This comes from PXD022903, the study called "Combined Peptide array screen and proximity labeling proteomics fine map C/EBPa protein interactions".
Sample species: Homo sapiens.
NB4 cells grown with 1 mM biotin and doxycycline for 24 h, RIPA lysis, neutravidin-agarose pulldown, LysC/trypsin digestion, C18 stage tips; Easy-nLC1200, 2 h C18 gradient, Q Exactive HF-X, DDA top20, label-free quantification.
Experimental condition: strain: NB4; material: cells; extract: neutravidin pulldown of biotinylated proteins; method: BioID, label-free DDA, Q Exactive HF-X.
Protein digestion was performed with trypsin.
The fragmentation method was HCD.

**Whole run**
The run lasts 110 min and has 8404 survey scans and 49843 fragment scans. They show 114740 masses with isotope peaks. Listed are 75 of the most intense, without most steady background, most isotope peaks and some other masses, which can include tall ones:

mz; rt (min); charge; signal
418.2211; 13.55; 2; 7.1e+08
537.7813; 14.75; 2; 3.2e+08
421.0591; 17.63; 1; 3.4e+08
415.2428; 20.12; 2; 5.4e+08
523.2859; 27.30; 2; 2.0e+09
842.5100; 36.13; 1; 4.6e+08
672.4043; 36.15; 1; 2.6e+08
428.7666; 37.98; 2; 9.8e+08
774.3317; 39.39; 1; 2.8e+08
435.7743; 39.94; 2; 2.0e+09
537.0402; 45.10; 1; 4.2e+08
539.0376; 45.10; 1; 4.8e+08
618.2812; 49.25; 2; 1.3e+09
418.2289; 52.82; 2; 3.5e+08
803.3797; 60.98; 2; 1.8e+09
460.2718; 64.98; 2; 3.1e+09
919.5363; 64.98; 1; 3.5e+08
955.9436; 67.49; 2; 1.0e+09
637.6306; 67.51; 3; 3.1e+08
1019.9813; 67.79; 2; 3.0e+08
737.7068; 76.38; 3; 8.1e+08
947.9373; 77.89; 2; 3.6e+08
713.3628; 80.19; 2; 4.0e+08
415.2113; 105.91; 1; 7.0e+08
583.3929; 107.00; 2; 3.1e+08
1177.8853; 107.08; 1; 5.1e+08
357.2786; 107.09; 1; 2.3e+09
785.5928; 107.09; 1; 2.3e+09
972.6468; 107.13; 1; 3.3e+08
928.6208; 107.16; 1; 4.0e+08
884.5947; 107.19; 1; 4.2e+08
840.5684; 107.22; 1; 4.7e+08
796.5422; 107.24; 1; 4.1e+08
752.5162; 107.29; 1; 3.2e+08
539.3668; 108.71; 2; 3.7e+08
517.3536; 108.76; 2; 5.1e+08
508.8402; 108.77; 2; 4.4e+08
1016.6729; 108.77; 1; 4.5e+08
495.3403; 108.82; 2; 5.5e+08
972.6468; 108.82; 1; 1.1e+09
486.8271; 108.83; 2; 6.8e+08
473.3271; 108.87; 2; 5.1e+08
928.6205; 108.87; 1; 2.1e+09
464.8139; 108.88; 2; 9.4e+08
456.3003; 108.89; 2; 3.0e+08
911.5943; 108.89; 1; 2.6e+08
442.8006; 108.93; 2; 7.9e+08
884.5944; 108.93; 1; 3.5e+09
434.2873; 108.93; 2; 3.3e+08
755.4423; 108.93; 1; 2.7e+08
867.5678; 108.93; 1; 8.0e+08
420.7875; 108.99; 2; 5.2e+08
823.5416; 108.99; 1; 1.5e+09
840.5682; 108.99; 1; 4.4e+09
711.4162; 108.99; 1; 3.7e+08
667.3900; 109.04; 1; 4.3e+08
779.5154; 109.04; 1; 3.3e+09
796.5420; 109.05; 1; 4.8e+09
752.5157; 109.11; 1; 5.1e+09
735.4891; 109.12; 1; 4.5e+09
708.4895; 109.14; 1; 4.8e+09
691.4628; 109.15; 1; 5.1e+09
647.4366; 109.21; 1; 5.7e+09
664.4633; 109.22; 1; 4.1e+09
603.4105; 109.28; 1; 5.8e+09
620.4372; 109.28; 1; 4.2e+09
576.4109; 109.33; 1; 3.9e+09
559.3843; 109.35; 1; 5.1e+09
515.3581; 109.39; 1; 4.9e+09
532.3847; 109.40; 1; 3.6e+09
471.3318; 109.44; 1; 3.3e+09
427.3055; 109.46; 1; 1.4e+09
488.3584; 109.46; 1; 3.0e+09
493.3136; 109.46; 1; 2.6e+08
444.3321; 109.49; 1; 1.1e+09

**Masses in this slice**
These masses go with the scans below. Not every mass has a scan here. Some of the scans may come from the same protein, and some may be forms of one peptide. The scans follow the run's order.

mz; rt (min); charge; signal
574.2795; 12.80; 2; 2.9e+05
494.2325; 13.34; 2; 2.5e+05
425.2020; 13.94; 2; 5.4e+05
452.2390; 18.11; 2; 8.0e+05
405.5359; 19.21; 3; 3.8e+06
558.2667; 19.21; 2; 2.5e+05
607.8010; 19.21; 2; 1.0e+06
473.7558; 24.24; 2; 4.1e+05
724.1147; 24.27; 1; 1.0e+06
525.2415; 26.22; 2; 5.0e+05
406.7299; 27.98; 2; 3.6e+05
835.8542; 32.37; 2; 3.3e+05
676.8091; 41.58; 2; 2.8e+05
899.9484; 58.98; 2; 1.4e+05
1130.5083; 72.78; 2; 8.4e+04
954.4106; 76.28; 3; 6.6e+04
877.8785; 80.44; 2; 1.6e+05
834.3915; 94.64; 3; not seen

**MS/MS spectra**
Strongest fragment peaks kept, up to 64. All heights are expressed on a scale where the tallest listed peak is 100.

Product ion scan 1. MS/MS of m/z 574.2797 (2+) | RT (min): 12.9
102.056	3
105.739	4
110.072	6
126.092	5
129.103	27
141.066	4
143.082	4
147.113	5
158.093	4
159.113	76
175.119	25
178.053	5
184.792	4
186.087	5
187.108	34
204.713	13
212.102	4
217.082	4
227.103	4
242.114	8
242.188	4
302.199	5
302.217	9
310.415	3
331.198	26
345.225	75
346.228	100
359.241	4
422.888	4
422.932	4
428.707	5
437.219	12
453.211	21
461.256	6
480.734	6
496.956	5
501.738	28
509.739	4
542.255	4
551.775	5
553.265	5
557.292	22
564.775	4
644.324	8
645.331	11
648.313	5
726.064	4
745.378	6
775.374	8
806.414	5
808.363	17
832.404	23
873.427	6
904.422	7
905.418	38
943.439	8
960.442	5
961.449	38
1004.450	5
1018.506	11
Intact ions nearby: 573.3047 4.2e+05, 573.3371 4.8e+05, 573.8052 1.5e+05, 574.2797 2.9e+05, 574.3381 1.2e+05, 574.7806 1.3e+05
Shortlist: {"SVESTSPEPSK": "99%"}
Protein: Protein SON (SON, P18583)
Ion assignments:
| m/z | ion |
|---|---|
| 102.056 | imm. E |
| 129.103 | y1-H2O |
| 147.113 | y1 |
| 159.113 | a2 |
| 187.108 | b2 |
| 331.198 | y3 |
| 557.292 | y5 |
| 644.324 | y6 |
| 745.378 | y7 |
| 832.404 | y8 |
| 943.439 | y9-H2O |
| 961.449 | y9 |

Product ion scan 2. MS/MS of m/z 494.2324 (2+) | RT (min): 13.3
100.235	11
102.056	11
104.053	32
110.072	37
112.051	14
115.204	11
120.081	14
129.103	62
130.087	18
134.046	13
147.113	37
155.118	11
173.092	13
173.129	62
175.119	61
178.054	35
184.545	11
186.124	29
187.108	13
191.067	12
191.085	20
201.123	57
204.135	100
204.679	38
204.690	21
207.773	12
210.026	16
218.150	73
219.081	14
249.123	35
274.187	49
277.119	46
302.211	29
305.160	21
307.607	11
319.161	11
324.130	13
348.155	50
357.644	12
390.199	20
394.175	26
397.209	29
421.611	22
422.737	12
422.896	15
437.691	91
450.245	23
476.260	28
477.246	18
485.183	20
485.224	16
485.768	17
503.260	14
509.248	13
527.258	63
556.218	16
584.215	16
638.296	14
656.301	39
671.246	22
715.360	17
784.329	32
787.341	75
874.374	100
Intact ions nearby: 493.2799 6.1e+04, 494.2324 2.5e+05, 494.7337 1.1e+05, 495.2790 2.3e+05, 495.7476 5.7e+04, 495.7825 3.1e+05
Shortlist: {"LSMEHADGK": "99%"}
Protein: Insulin receptor substrate 2 (IRS2, Q9Y4H2)
Ion assignments:
| m/z | ion |
|---|---|
| 102.056 | imm. E |
| 104.053 | imm. M |
| 110.072 | imm. H |
| 129.103 | y1-H2O |
| 130.087 | y1-NH3 |
| 147.113 | y1 |
| 173.129 | a2 |
| 186.124 | y2-H2O |
| 187.108 | y2-NH3 |
| 191.085 | internal-SM-CO |
| 201.123 | b2 |
| 204.135 | y2 |
| 219.081 | internal-SM |
| 319.161 | y3 |
| 324.130 | internal-HAD |
| 390.199 | y4 |
| 394.175 | y7²⁺ |
| 437.691 | y8²⁺ |
| 485.183 | internal-SMEH |
| 485.224 | p-H2O²⁺ |
| 509.248 | y5-H2O |
| 527.258 | y5 |
| 638.296 | y6-H2O |
| 656.301 | y6 |
| 784.329 | b7 |
| 787.341 | y7 |
| 874.374 | y8 |

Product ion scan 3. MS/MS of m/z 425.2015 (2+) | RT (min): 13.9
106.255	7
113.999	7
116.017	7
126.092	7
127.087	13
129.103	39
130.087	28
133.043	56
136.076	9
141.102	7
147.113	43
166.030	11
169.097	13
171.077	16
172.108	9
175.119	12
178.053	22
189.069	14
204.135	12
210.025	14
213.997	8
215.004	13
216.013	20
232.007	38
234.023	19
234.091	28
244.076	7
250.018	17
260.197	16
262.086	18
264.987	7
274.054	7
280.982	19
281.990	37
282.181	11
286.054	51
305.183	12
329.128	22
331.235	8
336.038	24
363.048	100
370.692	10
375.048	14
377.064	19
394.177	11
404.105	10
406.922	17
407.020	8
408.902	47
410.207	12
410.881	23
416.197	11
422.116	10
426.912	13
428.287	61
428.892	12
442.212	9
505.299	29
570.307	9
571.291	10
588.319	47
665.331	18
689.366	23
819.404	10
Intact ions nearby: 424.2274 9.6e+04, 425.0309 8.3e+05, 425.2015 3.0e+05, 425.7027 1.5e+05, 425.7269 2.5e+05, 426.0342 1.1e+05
Shortlist: {"C[Carbamidomethyl]TC[Carbamidomethyl]PALK": "99%"}
Protein: Chromodomain-helicase-DNA-binding protein 4 (CHD4, Q14839)
Ion assignments:
| m/z | ion |
|---|---|
| 129.103 | y1-H2O |
| 130.087 | y1-NH3 |
| 133.043 | a1 |
| 147.113 | y1 |
| 234.091 | a2 |
| 244.076 | b2-H2O |
| 260.197 | y2 |
| 262.086 | b2 |
| 282.181 | internal-PAL |
| 329.128 | internal-C[Carbamidomethyl]PA |
| 331.235 | y3 |
| 404.105 | b3-H2O |
| 416.197 | p-H2O²⁺ |
| 422.116 | b3 |
| 428.287 | y4 |
| 442.212 | internal-C[Carbamidomethyl]PAL |
| 571.291 | y5-NH3 |
| 588.319 | y5 |
| 689.366 | y6 |

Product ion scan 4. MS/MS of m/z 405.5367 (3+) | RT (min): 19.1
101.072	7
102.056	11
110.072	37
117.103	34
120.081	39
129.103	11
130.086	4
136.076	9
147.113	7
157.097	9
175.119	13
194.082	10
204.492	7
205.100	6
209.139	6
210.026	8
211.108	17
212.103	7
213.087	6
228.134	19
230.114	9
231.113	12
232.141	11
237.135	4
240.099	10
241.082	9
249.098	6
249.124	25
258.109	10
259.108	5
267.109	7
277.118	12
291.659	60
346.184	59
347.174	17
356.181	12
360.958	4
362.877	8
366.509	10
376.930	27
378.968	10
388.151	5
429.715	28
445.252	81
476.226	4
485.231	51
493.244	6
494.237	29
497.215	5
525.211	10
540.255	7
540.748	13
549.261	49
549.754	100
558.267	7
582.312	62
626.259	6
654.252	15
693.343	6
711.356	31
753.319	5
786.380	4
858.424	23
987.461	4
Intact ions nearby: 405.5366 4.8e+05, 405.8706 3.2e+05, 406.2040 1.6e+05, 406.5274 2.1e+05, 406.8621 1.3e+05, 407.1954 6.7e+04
Shortlist: {"VQEFEHVNGR": "99%"}
Protein: Chromodomain-helicase-DNA-binding protein 4 (CHD4, Q14839)
Ion assignments:
| m/z | ion |
|---|---|
| 101.072 | imm. Q |
| 102.056 | imm. E |
| 110.072 | imm. H |
| 120.081 | imm. F |
| 175.119 | y1 |
| 209.139 | internal-HV-CO |
| 211.108 | b2-NH3 |
| 228.134 | b2 |
| 230.114 | internal-QE-CO |
| 232.141 | y2 |
| 237.135 | internal-HV |
| 240.099 | internal-QE-H2O |
| 249.098 | internal-EH-H2O |
| 249.124 | internal-EF-CO |
| 258.109 | internal-QE |
| 259.108 | internal-EF-H2O |
| 267.109 | internal-EH |
| 277.118 | internal-EF |
| 291.659 | y5²⁺ |
| 346.184 | y3 |
| 347.174 | y6-H2O²⁺ |
| 356.181 | y6²⁺ |
| 429.715 | y7²⁺ |
| 445.252 | y4 |
| 485.231 | y8-H2O²⁺ |
| 494.237 | y8²⁺ |
| 549.261 | y9-H2O²⁺ |
| 549.754 | y9-NH3²⁺ |
| 558.267 | y9²⁺ |
| 582.312 | y5 |
| 693.343 | y6-H2O |
| 711.356 | y6 |
| 753.319 | b6-NH3 |
| 858.424 | y7 |
| 987.461 | y8 |

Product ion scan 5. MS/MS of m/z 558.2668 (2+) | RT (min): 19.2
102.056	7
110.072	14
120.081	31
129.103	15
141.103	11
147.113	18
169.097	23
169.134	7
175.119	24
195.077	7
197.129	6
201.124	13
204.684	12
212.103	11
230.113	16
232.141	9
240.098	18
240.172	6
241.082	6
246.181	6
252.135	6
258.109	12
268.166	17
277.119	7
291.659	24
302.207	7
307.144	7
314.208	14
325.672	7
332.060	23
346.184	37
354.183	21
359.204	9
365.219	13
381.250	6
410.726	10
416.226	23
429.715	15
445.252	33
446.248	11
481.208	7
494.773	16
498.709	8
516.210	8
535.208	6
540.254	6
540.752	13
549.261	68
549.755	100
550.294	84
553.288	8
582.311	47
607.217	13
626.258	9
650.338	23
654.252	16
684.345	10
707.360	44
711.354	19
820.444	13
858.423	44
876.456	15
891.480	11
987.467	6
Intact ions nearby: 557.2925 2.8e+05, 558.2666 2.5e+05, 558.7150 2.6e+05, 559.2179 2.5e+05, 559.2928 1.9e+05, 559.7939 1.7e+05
Against scan 4, the neutral mass is about 99.07 Da lighter. The two peak together, so the shorter may have broken off the longer in the ion source. Shared peaks include that scan's y3, y4, y5, y5²⁺, y6, y7, y7²⁺ and y8.
Shortlist: {"QEFEHVNGR": "99%"}
Protein: Chromodomain-helicase-DNA-binding protein 4 (CHD4, Q14839)
Ion assignments:
| m/z | ion |
|---|---|
| 102.056 | imm. E |
| 110.072 | imm. H |
| 120.081 | imm. F |
| 175.119 | y1 |
| 230.113 | a2 |
| 232.141 | y2 |
| 240.098 | b2-H2O |
| 241.082 | b2-NH3 |
| 258.109 | b2 |
| 277.119 | internal-EF |
| 291.659 | y5²⁺ |
| 346.184 | y3 |
| 429.715 | y7²⁺ |
| 445.252 | y4 |
| 516.210 | b4-H2O |
| 549.261 | p-H2O²⁺ |
| 549.755 | p-NH3²⁺ |
| 582.311 | y5 |
| 654.252 | b5-NH3 |
| 711.354 | y6 |
| 858.423 | y7 |
| 987.467 | y8 |

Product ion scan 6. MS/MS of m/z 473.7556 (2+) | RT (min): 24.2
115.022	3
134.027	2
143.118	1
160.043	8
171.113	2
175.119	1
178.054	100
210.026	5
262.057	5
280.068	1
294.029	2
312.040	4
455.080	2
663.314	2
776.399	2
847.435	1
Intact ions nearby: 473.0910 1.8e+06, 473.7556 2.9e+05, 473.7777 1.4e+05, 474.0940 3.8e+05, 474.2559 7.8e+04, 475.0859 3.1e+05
Shortlist: {"VAIC[Carbamidomethyl]QEVK": "90%"}
Protein: Zinc finger protein 217 (ZNF217, O75362)
Ion assignments:
| m/z | ion |
|---|---|
| 143.118 | a2 |
| 171.113 | b2 |
| 663.314 | y5 |
| 776.399 | y6 |
| 847.435 | y7 |

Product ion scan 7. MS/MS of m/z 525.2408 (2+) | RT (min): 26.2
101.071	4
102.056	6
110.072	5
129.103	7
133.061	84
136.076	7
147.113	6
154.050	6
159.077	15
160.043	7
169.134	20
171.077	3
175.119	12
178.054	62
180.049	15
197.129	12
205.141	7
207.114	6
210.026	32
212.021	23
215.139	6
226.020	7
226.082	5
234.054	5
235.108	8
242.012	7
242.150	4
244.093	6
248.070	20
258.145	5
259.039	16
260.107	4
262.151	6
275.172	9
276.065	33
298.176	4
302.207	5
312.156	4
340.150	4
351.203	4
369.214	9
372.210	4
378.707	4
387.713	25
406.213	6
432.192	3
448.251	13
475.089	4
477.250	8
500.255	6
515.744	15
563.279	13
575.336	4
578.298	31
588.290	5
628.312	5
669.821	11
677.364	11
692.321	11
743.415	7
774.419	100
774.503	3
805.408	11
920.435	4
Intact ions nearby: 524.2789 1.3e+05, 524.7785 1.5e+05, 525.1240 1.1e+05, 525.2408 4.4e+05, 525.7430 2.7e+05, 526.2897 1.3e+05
Shortlist: {"DC[Carbamidomethyl]PVTAMQK": "99%"}
Protein: Cyclic AMP-dependent transcription factor ATF-2 (ATF2, P15336)
Ion assignments:
| m/z | ion |
|---|---|
| 101.071 | imm. Q |
| 129.103 | y1-H2O |
| 147.113 | y1 |
| 248.070 | a2 |
| 258.145 | y2-NH3 |
| 275.172 | y2 |
| 276.065 | b2 |
| 298.176 | internal-PVT |
| 369.214 | internal-PVTA |
| 378.707 | y7-H2O²⁺ |
| 387.713 | y7²⁺ |
| 406.213 | y3 |
| 432.192 | internal-TAMQ |
| 477.250 | y4 |
| 500.255 | internal-PVTAM |
| 578.298 | y5 |
| 628.312 | internal-PVTAMQ |
| 677.364 | y6 |
| 774.419 | y7 |

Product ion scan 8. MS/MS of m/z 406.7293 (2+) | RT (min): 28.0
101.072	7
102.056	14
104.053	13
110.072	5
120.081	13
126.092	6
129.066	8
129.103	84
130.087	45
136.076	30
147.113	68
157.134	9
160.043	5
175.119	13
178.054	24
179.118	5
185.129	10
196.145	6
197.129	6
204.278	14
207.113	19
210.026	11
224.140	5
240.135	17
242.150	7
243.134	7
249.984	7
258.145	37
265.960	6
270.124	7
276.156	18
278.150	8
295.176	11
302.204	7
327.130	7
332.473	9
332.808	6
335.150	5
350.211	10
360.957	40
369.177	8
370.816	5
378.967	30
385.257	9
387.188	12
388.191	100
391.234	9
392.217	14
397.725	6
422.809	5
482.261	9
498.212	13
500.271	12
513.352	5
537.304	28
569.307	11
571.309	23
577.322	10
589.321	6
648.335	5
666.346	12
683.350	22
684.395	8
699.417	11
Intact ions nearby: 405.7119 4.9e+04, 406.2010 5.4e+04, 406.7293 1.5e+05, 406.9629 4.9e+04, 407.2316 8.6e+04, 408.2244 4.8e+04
Shortlist: {"QLPPTEK": "90%"}
Protein: Transmembrane protein 52B (TMEM52B, Q4KMG9)
Ion assignments:
| m/z | ion |
|---|---|
| 101.072 | a1 |
| 102.056 | imm. E |
| 129.103 | y1-H2O |
| 130.087 | y1-NH3 |
| 147.113 | y1 |
| 224.140 | b2-H2O |
| 242.150 | b2 |
| 258.145 | y2-H2O |
| 276.156 | y2 |
| 397.725 | p-H2O²⁺ |
| 537.304 | b5 |
| 571.309 | y5 |
| 648.335 | b6-H2O |
| 666.346 | b6 |
| 684.395 | y6 |

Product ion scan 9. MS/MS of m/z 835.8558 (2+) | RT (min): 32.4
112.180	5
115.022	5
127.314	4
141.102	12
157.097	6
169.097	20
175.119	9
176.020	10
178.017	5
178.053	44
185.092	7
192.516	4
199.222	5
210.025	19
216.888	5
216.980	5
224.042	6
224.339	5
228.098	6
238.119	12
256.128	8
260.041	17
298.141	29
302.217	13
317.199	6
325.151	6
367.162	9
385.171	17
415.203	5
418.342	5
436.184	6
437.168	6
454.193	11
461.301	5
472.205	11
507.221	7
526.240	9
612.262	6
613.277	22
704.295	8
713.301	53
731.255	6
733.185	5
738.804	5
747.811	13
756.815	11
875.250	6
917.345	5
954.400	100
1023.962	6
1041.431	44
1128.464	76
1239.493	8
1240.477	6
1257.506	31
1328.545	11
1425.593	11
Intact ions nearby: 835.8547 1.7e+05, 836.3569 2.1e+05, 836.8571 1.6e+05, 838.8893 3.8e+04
Shortlist: {"ASSPAESSPEDSGYMR": "99%"}
Protein: Insulin receptor substrate 2 (IRS2, Q9Y4H2)
Ion assignments:
| m/z | ion |
|---|---|
| 141.102 | internal-PA-CO |
| 157.097 | internal-SP-CO |
| 169.097 | internal-PA |
| 175.119 | y1 |
| 185.092 | internal-SP |
| 228.098 | b3-H2O |
| 238.119 | internal-SPA-H2O |
| 256.128 | internal-SPA |
| 298.141 | internal-PAE |
| 325.151 | b4-H2O |
| 385.171 | internal-SPAE |
| 472.205 | internal-PAESS |
| 526.240 | y4 |
| 612.262 | b7-H2O |
| 613.277 | y5 |
| 704.295 | y13-H2O²⁺ |
| 713.301 | y13²⁺ |
| 747.811 | y14-H2O²⁺ |
| 756.815 | y14²⁺ |
| 954.400 | y8 |
| 1041.431 | y9 |
| 1128.464 | y10 |
| 1239.493 | y11-H2O |
| 1240.477 | y11-NH3 |
| 1257.506 | y11 |
| 1328.545 | y12 |
| 1425.593 | y13 |

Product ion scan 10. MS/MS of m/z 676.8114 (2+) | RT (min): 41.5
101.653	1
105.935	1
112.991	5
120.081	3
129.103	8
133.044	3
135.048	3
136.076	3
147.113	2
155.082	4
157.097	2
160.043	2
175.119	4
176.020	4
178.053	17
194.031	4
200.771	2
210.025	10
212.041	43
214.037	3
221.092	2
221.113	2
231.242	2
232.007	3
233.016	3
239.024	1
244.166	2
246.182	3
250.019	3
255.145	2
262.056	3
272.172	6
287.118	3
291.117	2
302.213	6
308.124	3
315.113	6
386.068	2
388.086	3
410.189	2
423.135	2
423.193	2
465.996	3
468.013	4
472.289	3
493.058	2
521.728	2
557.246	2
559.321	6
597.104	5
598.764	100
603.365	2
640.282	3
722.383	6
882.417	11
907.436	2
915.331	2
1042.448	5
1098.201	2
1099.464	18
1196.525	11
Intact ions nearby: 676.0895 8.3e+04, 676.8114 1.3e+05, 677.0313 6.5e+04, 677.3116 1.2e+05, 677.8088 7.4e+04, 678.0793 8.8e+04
Shortlist: {"GVPGC[Carbamidomethyl]C[Carbamidomethyl]YSSLPR": "99%"}
Protein: Insulin receptor substrate 2 (IRS2, Q9Y4H2)
Ion assignments:
| m/z | ion |
|---|---|
| 129.103 | a2 |
| 133.044 | imm. C(cam) |
| 136.076 | imm. Y |
| 155.082 | internal-PG |
| 157.097 | b2 |
| 175.119 | y1 |
| 255.145 | y2-NH3 |
| 272.172 | y2 |
| 315.113 | internal-PGC[Carbamidomethyl] |
| 472.289 | y4 |
| 521.728 | y8²⁺ |
| 559.321 | y5 |
| 598.764 | y10²⁺ |
| 722.383 | y6 |
| 882.417 | y7 |
| 1042.448 | y8 |
| 1099.464 | y9 |
| 1196.525 | y10 |

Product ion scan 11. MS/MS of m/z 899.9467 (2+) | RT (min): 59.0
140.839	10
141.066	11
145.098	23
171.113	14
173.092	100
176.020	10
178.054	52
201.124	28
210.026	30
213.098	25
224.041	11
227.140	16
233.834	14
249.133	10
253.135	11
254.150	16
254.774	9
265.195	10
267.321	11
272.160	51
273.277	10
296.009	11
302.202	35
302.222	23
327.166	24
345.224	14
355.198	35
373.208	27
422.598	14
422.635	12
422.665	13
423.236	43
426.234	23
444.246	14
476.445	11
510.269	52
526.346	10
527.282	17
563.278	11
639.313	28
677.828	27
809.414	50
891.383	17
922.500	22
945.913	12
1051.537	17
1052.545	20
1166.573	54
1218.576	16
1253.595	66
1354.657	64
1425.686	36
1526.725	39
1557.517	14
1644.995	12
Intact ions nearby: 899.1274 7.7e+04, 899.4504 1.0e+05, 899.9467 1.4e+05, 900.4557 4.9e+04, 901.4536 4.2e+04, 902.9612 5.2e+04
Shortlist: {"SAITAIATSVC[Carbamidomethyl]HGPPC[Carbamidomethyl]R isolated at M+1": "55%", "something else": "45%"}
Protein: NADH dehydrogenase [ubiquinone] 1 alpha subcomplex subunit 9, mitochondrial (NDUFA9, Q16795), if the peptide is right
Ion assignments:
| m/z | ion |
|---|---|
| 141.066 | b2-H2O |
| 254.150 | b3-H2O |
| 272.160 | b3 |
| 355.198 | b4-H2O |
| 373.208 | b4 |
| 426.234 | b5-H2O |
| 444.246 | b5 |
| 677.828 | y12²⁺ |
| 1354.657 | y12 |
| 1425.686 | y13 |
| 1526.725 | y14 |

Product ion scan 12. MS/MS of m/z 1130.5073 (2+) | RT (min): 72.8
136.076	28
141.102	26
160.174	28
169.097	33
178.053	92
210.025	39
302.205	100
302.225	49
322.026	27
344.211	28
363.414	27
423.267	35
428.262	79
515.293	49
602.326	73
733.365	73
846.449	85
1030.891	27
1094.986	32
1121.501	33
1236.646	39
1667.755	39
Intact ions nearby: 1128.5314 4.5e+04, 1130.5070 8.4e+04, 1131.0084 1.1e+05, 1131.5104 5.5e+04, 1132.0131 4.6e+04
Shortlist: {"APYTC[Carbamidomethyl]GGDSDQYVLMSSPVGR": "90%"}
Protein: Insulin receptor substrate 2 (IRS2, Q9Y4H2)
Ion assignments:
| m/z | ion |
|---|---|
| 136.076 | imm. Y |
| 141.102 | a2 |
| 169.097 | b2 |
| 428.262 | y4 |
| 515.293 | y5 |
| 602.326 | y6 |
| 733.365 | y7 |
| 846.449 | y8 |
| 1094.986 | y20²⁺ |
| 1121.501 | p-H2O²⁺ |
| 1236.646 | y11 |
| 1667.755 | y16 |

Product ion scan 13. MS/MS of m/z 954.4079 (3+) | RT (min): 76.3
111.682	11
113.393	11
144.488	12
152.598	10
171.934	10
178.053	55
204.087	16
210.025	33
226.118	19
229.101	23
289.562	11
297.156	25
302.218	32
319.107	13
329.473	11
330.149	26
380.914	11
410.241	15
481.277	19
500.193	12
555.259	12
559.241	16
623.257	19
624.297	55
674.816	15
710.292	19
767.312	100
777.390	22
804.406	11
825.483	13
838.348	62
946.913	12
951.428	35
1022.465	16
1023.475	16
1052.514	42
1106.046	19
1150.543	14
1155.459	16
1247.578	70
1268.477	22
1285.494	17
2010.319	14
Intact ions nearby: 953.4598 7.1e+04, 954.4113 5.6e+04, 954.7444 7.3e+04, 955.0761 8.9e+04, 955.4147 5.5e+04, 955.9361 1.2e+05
Shortlist: {"SSSSNLGADDGYMPMTPGAALAGSGSGSC[Carbamidomethyl]R": "90%"}
Protein: Insulin receptor substrate 2 (IRS2, Q9Y4H2)
Ion assignments:
| m/z | ion |
|---|---|
| 226.118 | internal-PGA |
| 229.101 | internal-MP |
| 297.156 | internal-PGAA |
| 330.149 | internal-PMT |
| 410.241 | internal-PGAAL |
| 481.277 | internal-PGAALA |
| 555.259 | internal-PMTPGA |
| 559.241 | b6-NH3 |
| 623.257 | y6 |
| 624.297 | y14²⁺ |
| 674.816 | y15²⁺ |
| 710.292 | y7 |
| 767.312 | y8 |
| 838.348 | y9 |
| 951.428 | y10 |
| 1022.465 | y11 |
| 1023.475 | y11 M+1 |
| 1150.543 | y13 |
| 1247.578 | y14 |
| 1268.477 | b13-NH3 |
| 1285.494 | b13 |

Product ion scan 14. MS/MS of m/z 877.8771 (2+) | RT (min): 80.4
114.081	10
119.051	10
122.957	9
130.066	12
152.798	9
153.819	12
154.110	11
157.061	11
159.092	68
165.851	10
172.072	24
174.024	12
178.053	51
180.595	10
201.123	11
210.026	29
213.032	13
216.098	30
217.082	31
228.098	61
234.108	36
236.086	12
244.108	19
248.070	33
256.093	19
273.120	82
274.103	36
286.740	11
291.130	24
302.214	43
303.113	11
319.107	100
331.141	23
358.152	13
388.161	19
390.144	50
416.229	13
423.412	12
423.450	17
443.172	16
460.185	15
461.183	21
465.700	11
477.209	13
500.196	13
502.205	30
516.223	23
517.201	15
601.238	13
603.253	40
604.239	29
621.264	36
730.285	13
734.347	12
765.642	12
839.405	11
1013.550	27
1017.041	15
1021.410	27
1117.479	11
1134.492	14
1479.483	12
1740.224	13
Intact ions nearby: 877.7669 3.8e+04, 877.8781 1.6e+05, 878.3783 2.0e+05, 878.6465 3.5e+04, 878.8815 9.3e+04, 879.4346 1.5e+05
Shortlist: {"SC[Carbamidomethyl]AAAGTEC[Carbamidomethyl]LISGWGNT": "99%"}
Protein: Trypsin (P00761, Sus scrofa), a common contaminant
Ion assignments:
| m/z | ion |
|---|---|
| 159.092 | imm. W |
| 172.072 | internal-GN |
| 201.123 | internal-IS |
| 216.098 | y2-H2O |
| 217.082 | y2-NH3 |
| 234.108 | y2 |
| 244.108 | internal-GW |
| 248.070 | b2 |
| 273.120 | y3-H2O |
| 274.103 | y3-NH3 |
| 291.130 | y3 |
| 303.113 | internal-C[Carbamidomethyl]AA |
| 319.107 | b3 |
| 331.141 | internal-SGW |
| 358.152 | internal-WGN |
| 388.161 | internal-SGWG |
| 390.144 | b4 |
| 443.172 | b5-H2O |
| 460.185 | y4-NH3 |
| 461.183 | b5 |
| 477.209 | y4 |
| 500.196 | b6-H2O |
| 516.223 | y5-H2O |
| 517.201 | y5-NH3 |
| 601.238 | b7-H2O |
| 603.253 | y6-H2O |
| 604.239 | y6-NH3 |
| 621.264 | y6 |
| 730.285 | b8-H2O |
| 734.347 | y7 |
| 1021.410 | b10 |
| 1134.492 | b11 |

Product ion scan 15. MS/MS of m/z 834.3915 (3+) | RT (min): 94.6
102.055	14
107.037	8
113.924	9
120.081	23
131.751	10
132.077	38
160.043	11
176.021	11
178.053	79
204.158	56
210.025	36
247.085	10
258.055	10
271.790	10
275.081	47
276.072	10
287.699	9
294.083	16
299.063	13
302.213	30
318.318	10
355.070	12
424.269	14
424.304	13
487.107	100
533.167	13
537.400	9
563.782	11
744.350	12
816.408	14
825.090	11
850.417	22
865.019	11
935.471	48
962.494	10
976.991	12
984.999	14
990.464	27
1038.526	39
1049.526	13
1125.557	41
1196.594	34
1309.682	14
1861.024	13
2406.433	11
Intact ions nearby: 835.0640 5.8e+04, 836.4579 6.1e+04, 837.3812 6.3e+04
Shortlist: {"NC[Carbamidomethyl]EEVGLFNELASPFENEFKK": "90%"}
Protein: Cyclic AMP-dependent transcription factor ATF-2 (ATF2, P15336)
Ion assignments:
| m/z | ion |
|---|---|
| 102.055 | imm. E |
| 120.081 | imm. F |
| 247.085 | a2 |
| 258.055 | b2-NH3 |
| 275.081 | b2 |
| 533.167 | b4 |
| 850.417 | y14²⁺ |
| 935.471 | y16²⁺ |
| 984.999 | y17²⁺ |
| 1038.526 | y8 |
| 1049.526 | y18²⁺ |
| 1125.557 | y9 |
| 1196.594 | y10 |
| 1309.682 | y11 |

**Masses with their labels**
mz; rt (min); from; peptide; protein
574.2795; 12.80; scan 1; SVESTSPEPSK; SON
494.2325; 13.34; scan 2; LSMEHADGK; IRS2
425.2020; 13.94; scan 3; C[Carbamidomethyl]TC[Carbamidomethyl]PALK; CHD4
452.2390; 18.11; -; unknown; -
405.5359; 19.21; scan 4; VQEFEHVNGR; CHD4
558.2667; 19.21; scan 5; QEFEHVNGR; CHD4
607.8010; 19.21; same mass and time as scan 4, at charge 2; VQEFEHVNGR; CHD4
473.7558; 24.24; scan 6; VAIC[Carbamidomethyl]QEVK; ZNF217
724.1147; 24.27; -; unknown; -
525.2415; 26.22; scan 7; DC[Carbamidomethyl]PVTAMQK; ATF2
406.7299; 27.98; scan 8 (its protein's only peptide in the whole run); QLPPTEK; TMEM52B (rests on one peptide)
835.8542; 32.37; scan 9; ASSPAESSPEDSGYMR; IRS2
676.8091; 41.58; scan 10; GVPGC[Carbamidomethyl]C[Carbamidomethyl]YSSLPR; IRS2
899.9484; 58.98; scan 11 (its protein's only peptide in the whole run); SAITAIATSVC[Carbamidomethyl]HGPPC[Carbamidomethyl]R isolated at M+1 (uncertain); NDUFA9, if the peptide is right (rests on one peptide)
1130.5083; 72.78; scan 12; APYTC[Carbamidomethyl]GGDSDQYVLMSSPVGR; IRS2
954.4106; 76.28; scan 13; SSSSNLGADDGYMPMTPGAALAGSGSGSC[Carbamidomethyl]R; IRS2
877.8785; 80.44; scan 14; SC[Carbamidomethyl]AAAGTEC[Carbamidomethyl]LISGWGNT; Trypsin (P00761) of Sus scrofa, a contaminant
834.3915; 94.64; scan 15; NC[Carbamidomethyl]EEVGLFNELASPFENEFKK; ATF2

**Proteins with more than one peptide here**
- Scans 2, 9, 10, 12 and 13: 5 peptides of Insulin receptor substrate 2 (IRS2, Q9Y4H2). These scans cover residues 642-671, 729-744, 751-759, 797-808 and 812-832 of its 1338 residues.
- Scans 3, 4 and 5: 3 peptides of Chromodomain-helicase-DNA-binding protein 4 (CHD4, Q14839). These scans cover residues 493-499 and 1506-1515 of its 1912 residues.
- Scans 7 and 15: 2 peptides of Cyclic AMP-dependent transcription factor ATF-2 (ATF2, P15336). These scans cover residues 78-98 and 417-425 of its 505 residues.